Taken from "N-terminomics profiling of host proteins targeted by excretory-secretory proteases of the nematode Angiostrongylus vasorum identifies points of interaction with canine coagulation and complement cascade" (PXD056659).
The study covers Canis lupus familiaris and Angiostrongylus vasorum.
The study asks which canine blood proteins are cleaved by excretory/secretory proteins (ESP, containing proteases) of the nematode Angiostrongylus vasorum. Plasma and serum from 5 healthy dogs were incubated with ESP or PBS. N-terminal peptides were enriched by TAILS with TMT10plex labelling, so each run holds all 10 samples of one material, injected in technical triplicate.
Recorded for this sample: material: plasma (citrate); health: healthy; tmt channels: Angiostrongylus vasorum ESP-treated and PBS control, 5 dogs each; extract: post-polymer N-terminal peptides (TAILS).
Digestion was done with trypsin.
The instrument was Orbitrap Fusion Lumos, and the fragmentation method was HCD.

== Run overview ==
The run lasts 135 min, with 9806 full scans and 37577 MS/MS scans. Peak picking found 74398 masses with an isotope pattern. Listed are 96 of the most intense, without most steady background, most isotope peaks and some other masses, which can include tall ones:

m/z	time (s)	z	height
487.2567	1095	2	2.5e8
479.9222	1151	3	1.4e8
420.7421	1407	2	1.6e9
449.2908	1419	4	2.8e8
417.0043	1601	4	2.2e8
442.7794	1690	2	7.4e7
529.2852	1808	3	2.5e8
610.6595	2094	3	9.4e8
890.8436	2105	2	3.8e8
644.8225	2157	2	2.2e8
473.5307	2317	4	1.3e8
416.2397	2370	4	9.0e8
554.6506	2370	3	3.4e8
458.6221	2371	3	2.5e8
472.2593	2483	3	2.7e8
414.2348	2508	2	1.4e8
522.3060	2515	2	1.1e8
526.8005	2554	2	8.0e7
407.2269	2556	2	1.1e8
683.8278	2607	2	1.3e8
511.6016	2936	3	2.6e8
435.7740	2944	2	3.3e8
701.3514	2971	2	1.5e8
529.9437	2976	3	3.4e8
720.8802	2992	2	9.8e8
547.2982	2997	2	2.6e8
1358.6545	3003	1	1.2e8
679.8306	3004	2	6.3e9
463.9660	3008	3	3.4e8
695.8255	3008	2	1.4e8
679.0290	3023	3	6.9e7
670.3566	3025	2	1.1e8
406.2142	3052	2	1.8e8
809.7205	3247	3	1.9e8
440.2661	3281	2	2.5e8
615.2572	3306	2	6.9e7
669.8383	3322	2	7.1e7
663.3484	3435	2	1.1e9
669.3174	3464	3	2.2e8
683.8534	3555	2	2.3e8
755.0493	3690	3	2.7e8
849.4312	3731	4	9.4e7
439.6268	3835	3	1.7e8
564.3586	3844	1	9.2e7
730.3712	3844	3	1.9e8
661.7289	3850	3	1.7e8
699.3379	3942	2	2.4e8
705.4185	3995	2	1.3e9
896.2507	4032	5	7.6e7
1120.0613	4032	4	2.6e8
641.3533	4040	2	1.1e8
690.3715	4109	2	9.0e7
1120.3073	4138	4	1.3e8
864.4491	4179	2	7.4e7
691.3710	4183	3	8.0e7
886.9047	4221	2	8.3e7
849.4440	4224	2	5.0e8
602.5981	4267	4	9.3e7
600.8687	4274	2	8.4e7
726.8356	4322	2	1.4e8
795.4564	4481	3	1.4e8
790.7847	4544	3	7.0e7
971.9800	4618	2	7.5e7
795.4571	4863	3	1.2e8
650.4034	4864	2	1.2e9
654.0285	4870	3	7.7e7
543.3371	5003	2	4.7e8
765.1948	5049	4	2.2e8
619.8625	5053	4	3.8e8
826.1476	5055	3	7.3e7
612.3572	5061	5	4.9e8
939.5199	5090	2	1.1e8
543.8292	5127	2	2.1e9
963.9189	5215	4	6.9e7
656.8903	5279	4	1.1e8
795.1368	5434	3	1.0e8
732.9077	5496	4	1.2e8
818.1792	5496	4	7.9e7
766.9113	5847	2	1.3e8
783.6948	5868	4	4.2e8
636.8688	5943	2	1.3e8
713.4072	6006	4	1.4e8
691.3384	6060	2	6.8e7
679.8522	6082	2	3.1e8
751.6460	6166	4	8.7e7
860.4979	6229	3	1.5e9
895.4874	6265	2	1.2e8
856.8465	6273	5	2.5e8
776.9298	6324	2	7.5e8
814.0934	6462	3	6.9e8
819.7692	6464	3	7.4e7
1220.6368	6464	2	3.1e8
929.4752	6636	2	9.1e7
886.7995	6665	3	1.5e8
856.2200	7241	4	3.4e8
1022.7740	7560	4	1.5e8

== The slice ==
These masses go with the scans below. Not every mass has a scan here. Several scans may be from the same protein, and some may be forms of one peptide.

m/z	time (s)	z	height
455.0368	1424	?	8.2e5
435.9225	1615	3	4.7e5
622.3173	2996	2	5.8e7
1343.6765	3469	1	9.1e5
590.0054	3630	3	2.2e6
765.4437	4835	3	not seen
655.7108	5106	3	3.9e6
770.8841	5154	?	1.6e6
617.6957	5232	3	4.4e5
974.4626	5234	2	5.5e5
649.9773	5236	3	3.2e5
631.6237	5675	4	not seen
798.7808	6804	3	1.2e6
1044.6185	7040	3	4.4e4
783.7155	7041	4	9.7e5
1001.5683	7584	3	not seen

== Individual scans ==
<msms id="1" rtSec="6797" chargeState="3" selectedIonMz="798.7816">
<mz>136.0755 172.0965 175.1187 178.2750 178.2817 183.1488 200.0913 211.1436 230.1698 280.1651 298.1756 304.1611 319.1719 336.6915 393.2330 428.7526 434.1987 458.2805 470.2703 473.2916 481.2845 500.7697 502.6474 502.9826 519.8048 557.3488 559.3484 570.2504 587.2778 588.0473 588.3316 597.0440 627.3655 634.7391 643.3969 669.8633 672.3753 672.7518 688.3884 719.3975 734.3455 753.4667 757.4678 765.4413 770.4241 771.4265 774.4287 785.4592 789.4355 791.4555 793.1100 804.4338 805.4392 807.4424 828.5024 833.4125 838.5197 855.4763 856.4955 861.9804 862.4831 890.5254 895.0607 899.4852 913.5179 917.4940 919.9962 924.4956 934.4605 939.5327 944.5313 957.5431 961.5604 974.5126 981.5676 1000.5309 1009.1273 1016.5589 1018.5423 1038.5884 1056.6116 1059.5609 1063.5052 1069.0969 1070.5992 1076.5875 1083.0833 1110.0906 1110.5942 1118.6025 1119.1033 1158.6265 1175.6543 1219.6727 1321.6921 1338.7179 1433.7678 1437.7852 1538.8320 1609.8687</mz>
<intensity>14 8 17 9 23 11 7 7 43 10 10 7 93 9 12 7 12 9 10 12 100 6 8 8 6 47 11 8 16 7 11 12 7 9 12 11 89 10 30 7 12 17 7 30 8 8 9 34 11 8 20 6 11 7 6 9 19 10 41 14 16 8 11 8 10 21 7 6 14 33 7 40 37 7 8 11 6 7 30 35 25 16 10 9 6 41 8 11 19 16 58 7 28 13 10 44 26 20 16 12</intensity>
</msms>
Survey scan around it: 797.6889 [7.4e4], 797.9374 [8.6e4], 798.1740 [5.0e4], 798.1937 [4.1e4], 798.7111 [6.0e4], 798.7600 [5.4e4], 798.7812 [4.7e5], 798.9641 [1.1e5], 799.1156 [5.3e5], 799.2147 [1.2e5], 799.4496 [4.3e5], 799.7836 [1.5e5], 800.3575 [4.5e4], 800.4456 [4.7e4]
Top hit: [+229.1629]-VK[+100.0160]DLATVYVDAVK[+229.1629]DSGR
P(correct): 0.90
Peak identities: immonium Y = 136.08; y1 = 175.12; cleaved tag = 230.17; y3 = 319.17; b3(2+) = 336.69; b4(2+) = 393.23; b5(2+) = 428.75; y4 = 434.20; b6-H2O(2+) = 470.27; internal K[+229.1629]D = 473.29; y7(2+) = 481.28; b7-H2O(2+) = 519.80; b2 = 557.35; y9(2+) = 588.33; internal DAVK[+229.1629] = 643.40; y10(2+) = 669.86; b3 = 672.38; y11(2+) = 719.40; a4 = 757.47; y5-NH3 = 774.43; b4 = 785.46; y5 = 791.46; precursor-NH3(3+) = 793.11; y13(2+) = 805.44; a5 = 828.50; b5 = 856.50; y14(2+) = 861.98; y14(2+) isotope = 862.48; y6 = 890.53; b6-H2O = 939.53; y7-NH3 = 944.53; b6 = 957.54; y7 = 961.56; b14(2+) = 1038.59; b7 = 1056.61; y8-NH3 = 1059.56; y8 = 1076.59; y9-NH3 = 1158.63; y9 = 1175.65; b8 = 1219.67; y10-NH3 = 1321.69; y10 = 1338.72; b10 = 1433.77; y11 = 1437.79; y12 = 1538.83; y13 = 1609.87

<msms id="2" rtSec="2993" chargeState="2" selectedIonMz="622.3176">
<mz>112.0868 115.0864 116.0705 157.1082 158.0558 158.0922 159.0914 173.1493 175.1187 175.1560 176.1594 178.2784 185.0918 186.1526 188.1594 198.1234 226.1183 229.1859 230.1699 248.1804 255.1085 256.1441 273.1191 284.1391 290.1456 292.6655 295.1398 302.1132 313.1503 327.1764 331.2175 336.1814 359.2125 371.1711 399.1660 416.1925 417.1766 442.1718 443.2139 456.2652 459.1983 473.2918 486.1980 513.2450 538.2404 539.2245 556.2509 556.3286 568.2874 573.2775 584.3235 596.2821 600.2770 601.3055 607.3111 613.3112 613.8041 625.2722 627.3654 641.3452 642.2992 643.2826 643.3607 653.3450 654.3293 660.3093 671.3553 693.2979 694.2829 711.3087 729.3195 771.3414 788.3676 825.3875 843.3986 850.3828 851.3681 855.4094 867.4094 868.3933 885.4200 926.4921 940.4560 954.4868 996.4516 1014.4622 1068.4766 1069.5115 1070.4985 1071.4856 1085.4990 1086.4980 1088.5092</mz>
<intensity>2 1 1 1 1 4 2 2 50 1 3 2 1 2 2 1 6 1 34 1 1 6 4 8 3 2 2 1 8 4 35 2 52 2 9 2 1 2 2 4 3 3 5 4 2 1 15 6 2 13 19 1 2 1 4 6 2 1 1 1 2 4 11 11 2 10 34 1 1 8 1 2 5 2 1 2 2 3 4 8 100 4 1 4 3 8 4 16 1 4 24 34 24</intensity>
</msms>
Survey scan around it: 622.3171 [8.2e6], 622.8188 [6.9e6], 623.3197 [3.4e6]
Top hit: [+229.1629]-EPQSPWDR
P(correct): 0.99
Peak identities: immonium R-NH3 = 112.09; y1-H2O = 157.11; y1-NH3 = 158.09; immonium W = 159.09; y1 = 175.12; internal SP = 185.09; internal PQ-CO = 198.12; internal PQ = 226.12; cleaved tag = 230.17; internal PW-CO = 256.14; y2-NH3 = 273.12; internal PW = 284.14; y2 = 290.15; internal PQS-H2O = 295.14; internal WD = 302.11; internal PQS = 313.15; a1 = 331.22; b1 = 359.21; internal SPW = 371.17; internal PWD = 399.17; y7(2+) = 443.21; b2 = 456.27; y3-NH3 = 459.20; internal SPWD = 486.20; y4-NH3 = 556.25; a3 = 556.33; y4 = 573.28; b3 = 584.32; internal PQSPW = 596.28; precursor-H2O(2+) = 613.31; precursor-NH3(2+) = 613.80; y5-H2O = 642.30; y5-NH3 = 643.28; a4 = 643.36; b4-H2O = 653.35; b4-NH3 = 654.33; y5 = 660.31; b4 = 671.36; internal PQSPWD = 711.31; y6-NH3 = 771.34; y6 = 788.37; y7-H2O = 867.41; y7-NH3 = 868.39; y7 = 885.42; a6 = 926.49; b6 = 954.49; b7 = 1069.51

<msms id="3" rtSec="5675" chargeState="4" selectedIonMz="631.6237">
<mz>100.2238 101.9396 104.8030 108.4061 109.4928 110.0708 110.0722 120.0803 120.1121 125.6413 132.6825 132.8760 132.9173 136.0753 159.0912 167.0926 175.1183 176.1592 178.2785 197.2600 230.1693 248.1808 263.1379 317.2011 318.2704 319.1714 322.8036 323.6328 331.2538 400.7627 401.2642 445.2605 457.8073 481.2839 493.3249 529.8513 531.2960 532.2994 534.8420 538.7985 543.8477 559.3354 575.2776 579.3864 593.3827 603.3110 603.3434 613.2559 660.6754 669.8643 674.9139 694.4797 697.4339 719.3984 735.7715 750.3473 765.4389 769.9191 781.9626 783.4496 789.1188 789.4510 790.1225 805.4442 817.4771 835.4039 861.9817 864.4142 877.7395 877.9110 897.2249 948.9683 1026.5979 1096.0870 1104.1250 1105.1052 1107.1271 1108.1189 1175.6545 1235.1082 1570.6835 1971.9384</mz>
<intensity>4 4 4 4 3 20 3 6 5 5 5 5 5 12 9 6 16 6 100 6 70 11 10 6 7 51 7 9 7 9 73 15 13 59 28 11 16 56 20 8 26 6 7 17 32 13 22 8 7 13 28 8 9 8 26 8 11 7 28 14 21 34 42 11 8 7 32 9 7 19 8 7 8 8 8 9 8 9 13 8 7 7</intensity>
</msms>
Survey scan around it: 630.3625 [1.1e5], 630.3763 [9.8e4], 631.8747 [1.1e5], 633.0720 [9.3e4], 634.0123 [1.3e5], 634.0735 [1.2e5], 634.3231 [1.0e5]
Relative to scan 1, this peptide measures about 129.14 Da heavier. Recurring here: that scan's y1, y3, y7(2+), y9, y10(2+), y11(2+), y13(2+) and y14(2+). Moved by the same mass, divided by the ion's charge: that scan's b3(2+) to 401.26, b4(2+) to 457.81, b5(2+) to 493.32.
Top hit: [+229.1629]-VK[+229.1629]DLATVYVDAVK[+229.1629]DSGR
P(correct): 0.99
Peak identities: immonium Y = 136.08; y1 = 175.12; cleaved tag = 230.17; y3 = 319.17; b3(2+) = 401.26; b4(2+) = 457.81; y7(2+) = 481.28; b5(2+) = 493.32; b6-H2O(2+) = 534.84; y8(2+) = 538.80; b6(2+) = 543.85; b7(2+) = 593.38; y10(2+) = 669.86; b8(2+) = 674.91; b13(3+) = 697.43; y11(2+) = 719.40; b14(3+) = 735.77; y12(2+) = 769.92; b10(2+) = 781.96; y13(2+) = 805.44; b11(2+) = 817.48; y14(2+) = 861.98; y9 = 1175.65

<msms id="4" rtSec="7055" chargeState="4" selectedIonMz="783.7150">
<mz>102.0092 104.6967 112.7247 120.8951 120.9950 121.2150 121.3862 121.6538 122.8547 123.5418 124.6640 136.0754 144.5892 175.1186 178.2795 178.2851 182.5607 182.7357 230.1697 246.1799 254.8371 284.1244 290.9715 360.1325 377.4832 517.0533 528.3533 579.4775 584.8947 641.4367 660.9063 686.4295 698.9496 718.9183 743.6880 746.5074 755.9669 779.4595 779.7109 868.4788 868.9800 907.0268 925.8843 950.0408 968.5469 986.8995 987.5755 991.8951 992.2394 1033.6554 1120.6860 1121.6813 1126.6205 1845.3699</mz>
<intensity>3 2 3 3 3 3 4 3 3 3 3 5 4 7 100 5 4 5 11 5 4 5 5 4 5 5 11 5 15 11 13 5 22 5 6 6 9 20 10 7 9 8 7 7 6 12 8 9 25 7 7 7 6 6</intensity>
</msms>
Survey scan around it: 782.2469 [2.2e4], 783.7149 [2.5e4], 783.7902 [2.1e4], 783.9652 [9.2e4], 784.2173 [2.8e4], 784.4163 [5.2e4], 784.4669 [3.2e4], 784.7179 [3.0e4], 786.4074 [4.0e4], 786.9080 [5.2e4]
Top hit: [+229.1629]-QLNLK[+229.1629]LLDNWDSLSSTVTK[+229.1629]LR
P(correct): 0.99
Peak identities: y1 = 175.12; cleaved tag = 230.17; b5(2+) = 528.35; b6(2+) = 584.89; b7(2+) = 641.44; y10(2+) = 660.91; b8(2+) = 698.95; y4 = 746.51; b9(2+) = 755.97; precursor-NH3(4+) = 779.46; precursor-NH3(4+) isotope = 779.71; y13(2+) = 868.48; y13(2+) isotope = 868.98; b12(2+) = 950.04; y7 = 1033.66; y8 = 1120.69; y8 isotope = 1121.68

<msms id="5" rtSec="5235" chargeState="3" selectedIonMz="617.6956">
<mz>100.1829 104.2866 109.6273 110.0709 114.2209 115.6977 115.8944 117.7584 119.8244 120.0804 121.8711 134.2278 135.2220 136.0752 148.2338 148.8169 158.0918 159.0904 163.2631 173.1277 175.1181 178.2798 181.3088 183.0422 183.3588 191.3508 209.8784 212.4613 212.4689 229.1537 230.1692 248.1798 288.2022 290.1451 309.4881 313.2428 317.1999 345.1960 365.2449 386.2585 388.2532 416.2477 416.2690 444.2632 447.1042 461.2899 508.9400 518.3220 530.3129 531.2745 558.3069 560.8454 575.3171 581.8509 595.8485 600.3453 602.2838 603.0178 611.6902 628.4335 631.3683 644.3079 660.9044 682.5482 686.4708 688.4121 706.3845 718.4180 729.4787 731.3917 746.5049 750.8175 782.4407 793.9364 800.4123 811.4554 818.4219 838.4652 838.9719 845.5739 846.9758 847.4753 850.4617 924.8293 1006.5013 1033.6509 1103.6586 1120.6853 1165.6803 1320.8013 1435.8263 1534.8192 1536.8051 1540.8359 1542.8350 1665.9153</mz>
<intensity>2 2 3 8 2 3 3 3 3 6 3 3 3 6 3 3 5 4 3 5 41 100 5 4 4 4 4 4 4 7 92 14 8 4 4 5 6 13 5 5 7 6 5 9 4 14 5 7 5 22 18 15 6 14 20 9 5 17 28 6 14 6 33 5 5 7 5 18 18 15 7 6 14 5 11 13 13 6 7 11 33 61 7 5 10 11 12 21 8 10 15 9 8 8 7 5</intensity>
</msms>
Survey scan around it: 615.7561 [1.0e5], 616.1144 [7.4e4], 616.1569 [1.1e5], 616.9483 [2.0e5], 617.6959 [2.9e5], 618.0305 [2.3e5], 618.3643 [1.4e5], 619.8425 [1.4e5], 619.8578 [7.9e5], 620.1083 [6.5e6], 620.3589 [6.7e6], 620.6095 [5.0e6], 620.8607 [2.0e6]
Compared with scan 4, this peptide measures about 1280.77 Da lighter. Recurring here: scan 4's y1, y4, y7, y8 and y10(2+).
Top hit: [+229.1629]-WDSLSSTVTK[+229.1629]LR
P(correct): 0.99
Peak identities: y1-NH3 = 158.09; immonium W = 159.09; y1 = 175.12; cleaved tag = 230.17; y2 = 288.20; y4-NH3(2+) = 365.24; a1 = 388.25; b1 = 416.25; b2 = 531.27; y8(2+) = 560.85; precursor-H2O(3+) = 611.69; y3-NH3 = 628.43; y10(2+) = 660.90; y11(2+) = 718.42; y4-NH3 = 729.48; b4 = 731.39; y4 = 746.50; b10(2+) = 782.44; b5-H2O = 800.41; b5 = 818.42; y5 = 845.57; b7 = 1006.50; y7 = 1033.65; y8-NH3 = 1103.66; y8 = 1120.69; y10 = 1320.80; y11 = 1435.83

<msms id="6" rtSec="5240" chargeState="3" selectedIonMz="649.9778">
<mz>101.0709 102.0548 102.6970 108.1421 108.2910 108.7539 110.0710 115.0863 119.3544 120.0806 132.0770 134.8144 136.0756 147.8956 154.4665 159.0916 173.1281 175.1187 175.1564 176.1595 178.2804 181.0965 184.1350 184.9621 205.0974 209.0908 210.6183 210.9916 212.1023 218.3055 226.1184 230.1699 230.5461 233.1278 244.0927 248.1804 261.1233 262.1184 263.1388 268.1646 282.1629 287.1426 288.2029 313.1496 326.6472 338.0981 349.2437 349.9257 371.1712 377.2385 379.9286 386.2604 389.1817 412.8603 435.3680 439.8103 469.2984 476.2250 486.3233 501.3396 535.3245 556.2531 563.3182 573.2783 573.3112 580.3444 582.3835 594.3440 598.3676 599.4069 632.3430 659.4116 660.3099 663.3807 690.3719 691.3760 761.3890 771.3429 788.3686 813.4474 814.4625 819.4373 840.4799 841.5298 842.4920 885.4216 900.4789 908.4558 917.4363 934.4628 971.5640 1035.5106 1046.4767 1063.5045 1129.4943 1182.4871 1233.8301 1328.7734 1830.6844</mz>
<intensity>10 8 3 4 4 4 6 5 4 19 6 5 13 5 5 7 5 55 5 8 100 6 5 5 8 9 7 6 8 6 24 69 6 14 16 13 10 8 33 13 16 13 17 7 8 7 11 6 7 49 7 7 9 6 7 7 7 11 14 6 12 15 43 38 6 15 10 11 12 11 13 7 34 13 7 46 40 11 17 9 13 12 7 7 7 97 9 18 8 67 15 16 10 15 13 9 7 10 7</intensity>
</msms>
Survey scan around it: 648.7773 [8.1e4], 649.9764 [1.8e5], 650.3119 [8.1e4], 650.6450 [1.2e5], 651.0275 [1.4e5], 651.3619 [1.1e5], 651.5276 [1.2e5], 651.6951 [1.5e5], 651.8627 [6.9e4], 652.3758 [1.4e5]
Against scan 2, the neutral mass is about 704.29 Da heavier. The peaks in common include scan 2's y1, y4, y5, y6 and y7. Shifted by that mass: that scan's b1 to 1063.50 (b6 here).
Top hit: [+229.1629]-FWQQDEPQSPWDR
P(correct): 0.99
Peak identities: immonium Q = 101.07; immonium E = 102.05; immonium F = 120.08; immonium W = 159.09; y1 = 175.12; internal PQ = 226.12; cleaved tag = 230.17; internal QD = 244.09; y4(2+) = 287.14; internal PQS = 313.15; a1 = 349.24; internal SPW = 371.17; b1 = 377.24; y3 = 476.23; a2 = 535.32; y4-NH3 = 556.25; b2 = 563.32; y4 = 573.28; y5 = 660.31; a3 = 663.38; b3 = 691.38; y6-NH3 = 771.34; y6 = 788.37; b4 = 819.44; y7 = 885.42; b5-NH3 = 917.44; b5 = 934.46; a6 = 1035.51; b6-NH3 = 1046.48; b6 = 1063.50; y9 = 1129.49

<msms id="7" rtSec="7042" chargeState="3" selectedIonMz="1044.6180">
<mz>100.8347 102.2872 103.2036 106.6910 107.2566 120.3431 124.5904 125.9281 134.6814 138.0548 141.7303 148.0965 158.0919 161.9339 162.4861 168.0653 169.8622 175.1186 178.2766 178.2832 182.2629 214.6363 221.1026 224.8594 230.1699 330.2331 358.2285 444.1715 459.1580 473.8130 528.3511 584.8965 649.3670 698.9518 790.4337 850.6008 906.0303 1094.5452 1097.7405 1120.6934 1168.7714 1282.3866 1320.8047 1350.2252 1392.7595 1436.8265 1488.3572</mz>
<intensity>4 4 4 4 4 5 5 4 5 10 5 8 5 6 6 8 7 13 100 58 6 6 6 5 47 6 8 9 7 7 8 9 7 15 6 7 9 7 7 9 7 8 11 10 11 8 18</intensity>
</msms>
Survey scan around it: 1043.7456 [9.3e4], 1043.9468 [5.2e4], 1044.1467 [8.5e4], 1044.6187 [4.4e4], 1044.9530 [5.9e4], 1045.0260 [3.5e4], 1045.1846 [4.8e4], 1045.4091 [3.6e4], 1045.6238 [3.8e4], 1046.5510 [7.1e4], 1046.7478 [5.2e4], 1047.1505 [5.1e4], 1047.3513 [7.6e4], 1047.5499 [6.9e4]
The same neutral mass as scan 4, at another charge and at about the same time. Shared peaks include scan 4's b5(2+), b6(2+), b8(2+), y1 and y8.
Top hit: [+229.1629]-QLNLK[+229.1629]LLDNWDSLSSTVTK[+229.1629]LR
P(correct): 0.90
Peak identities: y1-NH3 = 158.09; y1 = 175.12; cleaved tag = 230.17; a1 = 330.23; b1 = 358.23; y6(2+) = 473.81; b5(2+) = 528.35; b6(2+) = 584.90; b8(2+) = 698.95; y8 = 1120.69; b6 = 1168.77; y10 = 1320.80

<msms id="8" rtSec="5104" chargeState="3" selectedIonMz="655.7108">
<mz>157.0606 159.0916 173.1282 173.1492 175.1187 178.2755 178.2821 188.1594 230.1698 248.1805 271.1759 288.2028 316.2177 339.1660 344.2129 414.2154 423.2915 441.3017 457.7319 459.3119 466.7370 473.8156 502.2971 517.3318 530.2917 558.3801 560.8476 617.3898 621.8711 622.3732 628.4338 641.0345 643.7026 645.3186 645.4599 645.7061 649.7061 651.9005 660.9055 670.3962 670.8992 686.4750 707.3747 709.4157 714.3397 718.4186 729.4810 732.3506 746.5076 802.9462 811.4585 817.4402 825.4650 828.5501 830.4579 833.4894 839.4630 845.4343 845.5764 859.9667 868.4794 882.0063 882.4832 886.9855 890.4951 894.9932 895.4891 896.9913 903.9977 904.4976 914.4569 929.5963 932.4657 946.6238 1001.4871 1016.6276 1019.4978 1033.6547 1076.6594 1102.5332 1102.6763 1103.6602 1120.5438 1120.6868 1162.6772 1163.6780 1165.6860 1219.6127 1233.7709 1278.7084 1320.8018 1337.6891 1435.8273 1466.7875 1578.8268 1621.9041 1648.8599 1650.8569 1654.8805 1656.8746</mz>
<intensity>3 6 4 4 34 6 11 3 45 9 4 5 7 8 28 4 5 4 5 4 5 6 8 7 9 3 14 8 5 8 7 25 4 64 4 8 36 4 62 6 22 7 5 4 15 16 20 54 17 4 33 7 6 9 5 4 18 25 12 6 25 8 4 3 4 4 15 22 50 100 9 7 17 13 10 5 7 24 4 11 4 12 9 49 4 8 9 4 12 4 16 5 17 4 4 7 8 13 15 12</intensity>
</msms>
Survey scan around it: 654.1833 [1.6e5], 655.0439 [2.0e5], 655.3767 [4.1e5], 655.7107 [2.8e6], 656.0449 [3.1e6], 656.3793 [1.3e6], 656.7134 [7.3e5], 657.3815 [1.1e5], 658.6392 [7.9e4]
Against scan 5, the neutral mass is about 114.05 Da heavier. Shared peaks include scan 5's y5, y7, y8, y8(2+), y10, y10(2+), y11 and y11(2+). Moved by the same mass: that scan's b1 to 530.29 (b2 here), b2 to 645.32 (b3 here), b4 to 845.43 (b5 here), b5 to 932.47 (b6 here), b7 to 1120.54 (b8 here).
Top hit: [+229.1629]-NWDSLSSTVTK[+229.1629]LR
P(correct): 0.99
Peak identities: immonium W = 159.09; y1 = 175.12; cleaved tag = 230.17; y2-NH3 = 271.18; y2 = 288.20; a1 = 316.22; b1 = 344.21; y5(2+) = 423.29; internal TK[+229.1629]-H2O = 441.30; internal TK[+229.1629] = 459.31; y6(2+) = 473.82; a2 = 502.30; y7(2+) = 517.33; b2 = 530.29; internal VTK[+229.1629] = 558.38; y8(2+) = 560.85; y9(2+) = 617.39; y3-NH3 = 628.43; b3 = 645.32; y3 = 645.46; precursor-H2O(3+) = 649.71; y10-H2O(2+) = 651.90; y10(2+) = 660.91; y11-H2O(2+) = 709.42; b4-H2O = 714.34; y11(2+) = 718.42; y4-NH3 = 729.48; b4 = 732.35; y4 = 746.51; y12-NH3(2+) = 802.95; y12(2+) = 811.46; a5 = 817.44; y5-NH3 = 828.55; b11-H2O(2+) = 830.46; b11(2+) = 839.46; b5 = 845.43; y5 = 845.58; b6-H2O = 914.46; y6-NH3 = 929.60; b6 = 932.47; y6 = 946.62; b7-H2O = 1001.49; y7-NH3 = 1016.63; b7 = 1019.50; y7 = 1033.65; b8-H2O = 1102.53; y8-H2O = 1102.68; y8-NH3 = 1103.66; b8 = 1120.54; y8 = 1120.69; b9 = 1219.61; y9 = 1233.77; y10 = 1320.80; y11 = 1435.83; y12 = 1621.90

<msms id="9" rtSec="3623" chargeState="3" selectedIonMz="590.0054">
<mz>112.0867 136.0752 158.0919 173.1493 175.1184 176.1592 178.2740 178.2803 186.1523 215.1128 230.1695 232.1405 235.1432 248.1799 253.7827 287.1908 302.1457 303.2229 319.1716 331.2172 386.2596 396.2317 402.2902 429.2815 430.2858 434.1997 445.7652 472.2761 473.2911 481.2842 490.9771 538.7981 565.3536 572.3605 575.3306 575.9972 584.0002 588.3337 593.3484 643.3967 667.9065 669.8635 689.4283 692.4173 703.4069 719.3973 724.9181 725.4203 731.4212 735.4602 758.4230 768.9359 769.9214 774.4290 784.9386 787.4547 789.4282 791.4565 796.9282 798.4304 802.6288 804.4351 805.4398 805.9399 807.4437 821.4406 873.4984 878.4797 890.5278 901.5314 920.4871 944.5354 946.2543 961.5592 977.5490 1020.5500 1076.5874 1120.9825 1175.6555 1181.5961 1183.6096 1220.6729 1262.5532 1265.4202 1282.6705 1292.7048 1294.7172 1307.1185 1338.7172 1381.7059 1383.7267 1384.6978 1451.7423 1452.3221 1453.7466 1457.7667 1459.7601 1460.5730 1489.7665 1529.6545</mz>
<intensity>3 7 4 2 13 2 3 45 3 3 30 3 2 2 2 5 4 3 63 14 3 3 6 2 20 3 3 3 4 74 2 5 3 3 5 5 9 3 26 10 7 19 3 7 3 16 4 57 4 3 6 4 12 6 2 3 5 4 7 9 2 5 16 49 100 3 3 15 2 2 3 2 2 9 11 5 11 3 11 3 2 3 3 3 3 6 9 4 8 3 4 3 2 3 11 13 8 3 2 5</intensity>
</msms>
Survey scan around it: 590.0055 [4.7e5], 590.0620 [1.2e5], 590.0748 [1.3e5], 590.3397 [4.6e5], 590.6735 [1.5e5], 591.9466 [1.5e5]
Against scan 3, this peptide measures about 755.47 Da lighter. Recurring here: that scan's y1, y3, y7(2+), y8(2+), y9, y10(2+) and y11(2+).
Top hit: [+229.1629]-TVYVDAVK[+229.1629]DSGR
P(correct): 0.99
Peak identities: immonium R-NH3 = 112.09; immonium Y = 136.08; y1-NH3 = 158.09; y1 = 175.12; y2-NH3 = 215.11; cleaved tag = 230.17; y2 = 232.14; y3-NH3 = 302.15; a1 = 303.22; y3 = 319.17; b1 = 331.22; y5(2+) = 396.23; a2 = 402.29; b2 = 430.29; y4 = 434.20; y6(2+) = 445.77; y7-H2O(2+) = 472.28; internal K[+229.1629]D = 473.29; y7(2+) = 481.28; y8(2+) = 538.80; a3 = 565.35; internal VK[+229.1629]D = 572.36; precursor-H2O(3+) = 584.00; y9(2+) = 588.33; b3 = 593.35; internal DAVK[+229.1629] = 643.40; b8(2+) = 667.91; y10(2+) = 669.86; b4 = 692.42; y11(2+) = 719.40; b9(2+) = 725.42; b10(2+) = 768.94; y5-NH3 = 774.43; b5-H2O = 789.43; y5 = 791.46; b5 = 807.44; y6-NH3 = 873.50; b6 = 878.48; y6 = 890.53; y7-NH3 = 944.54; y7 = 961.56; b7 = 977.55; y8 = 1076.59; y9 = 1175.66; y10 = 1338.72

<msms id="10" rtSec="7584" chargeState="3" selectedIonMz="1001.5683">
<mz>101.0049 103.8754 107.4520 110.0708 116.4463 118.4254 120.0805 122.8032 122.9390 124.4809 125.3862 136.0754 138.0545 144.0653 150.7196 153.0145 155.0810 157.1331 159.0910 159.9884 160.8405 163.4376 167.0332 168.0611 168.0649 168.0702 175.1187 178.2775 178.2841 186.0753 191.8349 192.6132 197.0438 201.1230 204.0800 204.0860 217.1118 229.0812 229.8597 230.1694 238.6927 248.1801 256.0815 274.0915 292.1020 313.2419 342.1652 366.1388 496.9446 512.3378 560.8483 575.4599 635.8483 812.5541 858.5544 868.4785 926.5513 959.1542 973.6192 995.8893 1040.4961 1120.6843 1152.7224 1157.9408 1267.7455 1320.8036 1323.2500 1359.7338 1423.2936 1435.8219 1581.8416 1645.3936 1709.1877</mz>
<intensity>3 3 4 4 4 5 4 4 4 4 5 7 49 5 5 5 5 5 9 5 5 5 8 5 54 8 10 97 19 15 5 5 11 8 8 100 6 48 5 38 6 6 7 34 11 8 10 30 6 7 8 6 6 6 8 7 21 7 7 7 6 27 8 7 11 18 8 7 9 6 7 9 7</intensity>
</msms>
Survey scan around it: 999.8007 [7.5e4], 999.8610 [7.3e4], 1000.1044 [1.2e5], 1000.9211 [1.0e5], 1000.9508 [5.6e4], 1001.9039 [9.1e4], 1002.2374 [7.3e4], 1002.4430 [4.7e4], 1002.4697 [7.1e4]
Top hit: [+229.1629]-QLNLK[+100.0160]LLDNWDSLSSTVTK[+229.1629]LR
P(correct): 0.30
Peak identities: immonium W = 159.09; y1 = 175.12; cleaved tag = 230.17; y8(2+) = 560.85; y13(2+) = 868.48; b5 = 926.55; precursor-NH3(3+) = 995.89; y8 = 1120.68; b7 = 1152.72; b8 = 1267.75; y10 = 1320.80; y20(2+) = 1323.25; y11 = 1435.82

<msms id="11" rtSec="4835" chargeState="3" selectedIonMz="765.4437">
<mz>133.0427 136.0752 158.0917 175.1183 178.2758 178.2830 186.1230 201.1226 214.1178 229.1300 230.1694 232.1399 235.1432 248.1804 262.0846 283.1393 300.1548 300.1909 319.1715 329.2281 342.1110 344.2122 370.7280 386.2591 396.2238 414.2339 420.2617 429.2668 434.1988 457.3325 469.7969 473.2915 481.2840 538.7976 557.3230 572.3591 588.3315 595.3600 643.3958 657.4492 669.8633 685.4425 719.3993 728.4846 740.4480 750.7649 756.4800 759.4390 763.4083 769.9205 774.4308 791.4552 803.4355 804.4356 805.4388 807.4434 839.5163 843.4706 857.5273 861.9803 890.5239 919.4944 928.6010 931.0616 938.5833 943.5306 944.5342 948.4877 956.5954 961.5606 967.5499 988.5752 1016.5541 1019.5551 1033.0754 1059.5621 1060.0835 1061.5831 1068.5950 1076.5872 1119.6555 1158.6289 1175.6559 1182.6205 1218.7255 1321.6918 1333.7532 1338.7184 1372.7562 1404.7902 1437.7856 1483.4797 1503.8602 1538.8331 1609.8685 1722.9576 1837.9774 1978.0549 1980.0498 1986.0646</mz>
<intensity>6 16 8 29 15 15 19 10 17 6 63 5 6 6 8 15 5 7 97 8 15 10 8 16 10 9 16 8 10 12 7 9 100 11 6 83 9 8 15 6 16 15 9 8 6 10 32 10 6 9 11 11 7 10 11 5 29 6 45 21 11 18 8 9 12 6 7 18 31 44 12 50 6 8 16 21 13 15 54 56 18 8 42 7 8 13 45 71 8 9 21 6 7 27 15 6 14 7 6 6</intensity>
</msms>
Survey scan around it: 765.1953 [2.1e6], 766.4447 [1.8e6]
Against scan 3, the neutral mass is about 229.16 Da lighter. Shared peaks include scan 3's y7(2+), y8(2+), y9, y10(2+), y11(2+), y12(2+), y13(2+) and y14(2+). Moved by the same mass, divided by the ion's charge: scan 3's b6(2+) to 429.27.
Top hit: VK[+229.1629]DLATVYVDAVK[+229.1629]DSGR
P(correct): 0.99
Peak identities: immonium Y = 136.08; y1-NH3 = 158.09; y1 = 175.12; internal TV = 201.12; cleaved tag = 230.17; y2 = 232.14; internal DLA = 300.15; y3 = 319.17; b6-H2O(2+) = 420.26; b6(2+) = 429.27; y4 = 434.20; b2 = 457.33; b7-H2O(2+) = 469.80; internal K[+229.1629]D = 473.29; y7(2+) = 481.28; y8(2+) = 538.80; b3 = 572.36; y9(2+) = 588.33; internal DAVK[+229.1629] = 643.40; a4 = 657.45; y10(2+) = 669.86; b4 = 685.44; y11(2+) = 719.40; a5 = 728.48; b5 = 756.48; precursor-H2O(3+) = 759.44; y12(2+) = 769.92; y5-NH3 = 774.43; y5 = 791.46; y13(2+) = 805.44; b6-H2O = 839.52; b6 = 857.53; y14(2+) = 861.98; y6 = 890.52; y15(2+) = 919.49; a7 = 928.60; b13(2+) = 931.06; b7-H2O = 938.58; y7-NH3 = 944.53; b7 = 956.60; y7 = 961.56; b14(2+) = 988.58; y8-NH3 = 1059.56; y8 = 1076.59; b8 = 1119.66; y9-NH3 = 1158.63; y9 = 1175.66; b9 = 1218.73; y10-NH3 = 1321.69; b10 = 1333.75; y10 = 1338.72; b11 = 1404.79; y11 = 1437.79; b12 = 1503.86; y12 = 1538.83; y13 = 1609.87; y14 = 1722.96; y15 = 1837.98

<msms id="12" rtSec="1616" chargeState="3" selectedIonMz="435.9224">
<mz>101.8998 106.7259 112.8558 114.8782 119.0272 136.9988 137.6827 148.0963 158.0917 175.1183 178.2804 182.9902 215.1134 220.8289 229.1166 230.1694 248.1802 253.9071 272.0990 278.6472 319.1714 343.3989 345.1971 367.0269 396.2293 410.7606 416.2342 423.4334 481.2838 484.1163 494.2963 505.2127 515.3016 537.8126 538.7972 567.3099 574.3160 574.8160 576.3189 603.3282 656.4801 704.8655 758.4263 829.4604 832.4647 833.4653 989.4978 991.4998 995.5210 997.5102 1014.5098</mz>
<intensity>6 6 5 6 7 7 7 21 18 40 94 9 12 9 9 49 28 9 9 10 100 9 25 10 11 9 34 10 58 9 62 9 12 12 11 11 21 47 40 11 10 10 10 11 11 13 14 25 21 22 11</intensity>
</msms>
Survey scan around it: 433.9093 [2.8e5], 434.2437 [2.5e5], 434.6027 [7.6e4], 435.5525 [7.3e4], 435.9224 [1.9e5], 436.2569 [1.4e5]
Compared with scan 9, the neutral mass is about 462.25 Da lighter. Shared peaks include that scan's y1, y3, y5(2+) and y7(2+). Moved by the same mass, divided by the ion's charge: scan 9's b5 to 345.20 (b1 here), b6 to 416.23 (b2 here), b7 to 515.30 (b3 here), b9(2+) to 494.30 (b5(2+) here), b10(2+) to 537.81 (b6(2+) here).
Top hit: [+229.1629]-DAVK[+229.1629]DSGR
P(correct): 0.99
Peak identities: y1-NH3 = 158.09; y1 = 175.12; y2-NH3 = 215.11; cleaved tag = 230.17; y3 = 319.17; b1 = 345.20; y5(2+) = 396.23; b2 = 416.23; y7(2+) = 481.28; b5(2+) = 494.30; b3 = 515.30; b6(2+) = 537.81

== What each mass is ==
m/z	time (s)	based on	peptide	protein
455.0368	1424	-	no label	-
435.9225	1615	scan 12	[+229.1629]-DAVK[+229.1629]DSGR	APOA1
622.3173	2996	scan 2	[+229.1629]-EPQSPWDR	APOA1
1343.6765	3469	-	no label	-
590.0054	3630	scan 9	[+229.1629]-TVYVDAVK[+229.1629]DSGR	APOA1
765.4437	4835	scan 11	VK[+229.1629]DLATVYVDAVK[+229.1629]DSGR	APOA1
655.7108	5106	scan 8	[+229.1629]-NWDSLSSTVTK[+229.1629]LR	APOA1
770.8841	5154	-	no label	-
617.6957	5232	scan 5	[+229.1629]-WDSLSSTVTK[+229.1629]LR	APOA1
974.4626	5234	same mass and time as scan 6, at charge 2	[+229.1629]-FWQQDEPQSPWDR	APOA1
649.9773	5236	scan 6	[+229.1629]-FWQQDEPQSPWDR	APOA1
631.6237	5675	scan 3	[+229.1629]-VK[+229.1629]DLATVYVDAVK[+229.1629]DSGR	APOA1
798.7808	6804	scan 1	[+229.1629]-VK[+100.0160]DLATVYVDAVK[+229.1629]DSGR	APOA1
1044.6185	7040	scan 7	[+229.1629]-QLNLK[+229.1629]LLDNWDSLSSTVTK[+229.1629]LR	APOA1
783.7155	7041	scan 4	[+229.1629]-QLNLK[+229.1629]LLDNWDSLSSTVTK[+229.1629]LR	APOA1
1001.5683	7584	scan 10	[+229.1629]-QLNLK[+100.0160]LLDNWDSLSSTVTK[+229.1629]LR (only a guess)	APOA1, if the peptide is right

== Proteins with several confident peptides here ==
- Scans 1, 2, 3, 4, 5, 6, 7, 8, 9, 11 and 12: 8 peptides of Apolipoprotein A-I (APOA1, P02648, Canis lupus). These scans cover residues 21-50 and 64-84 of its 266 residues. Scan 10 may belong here too.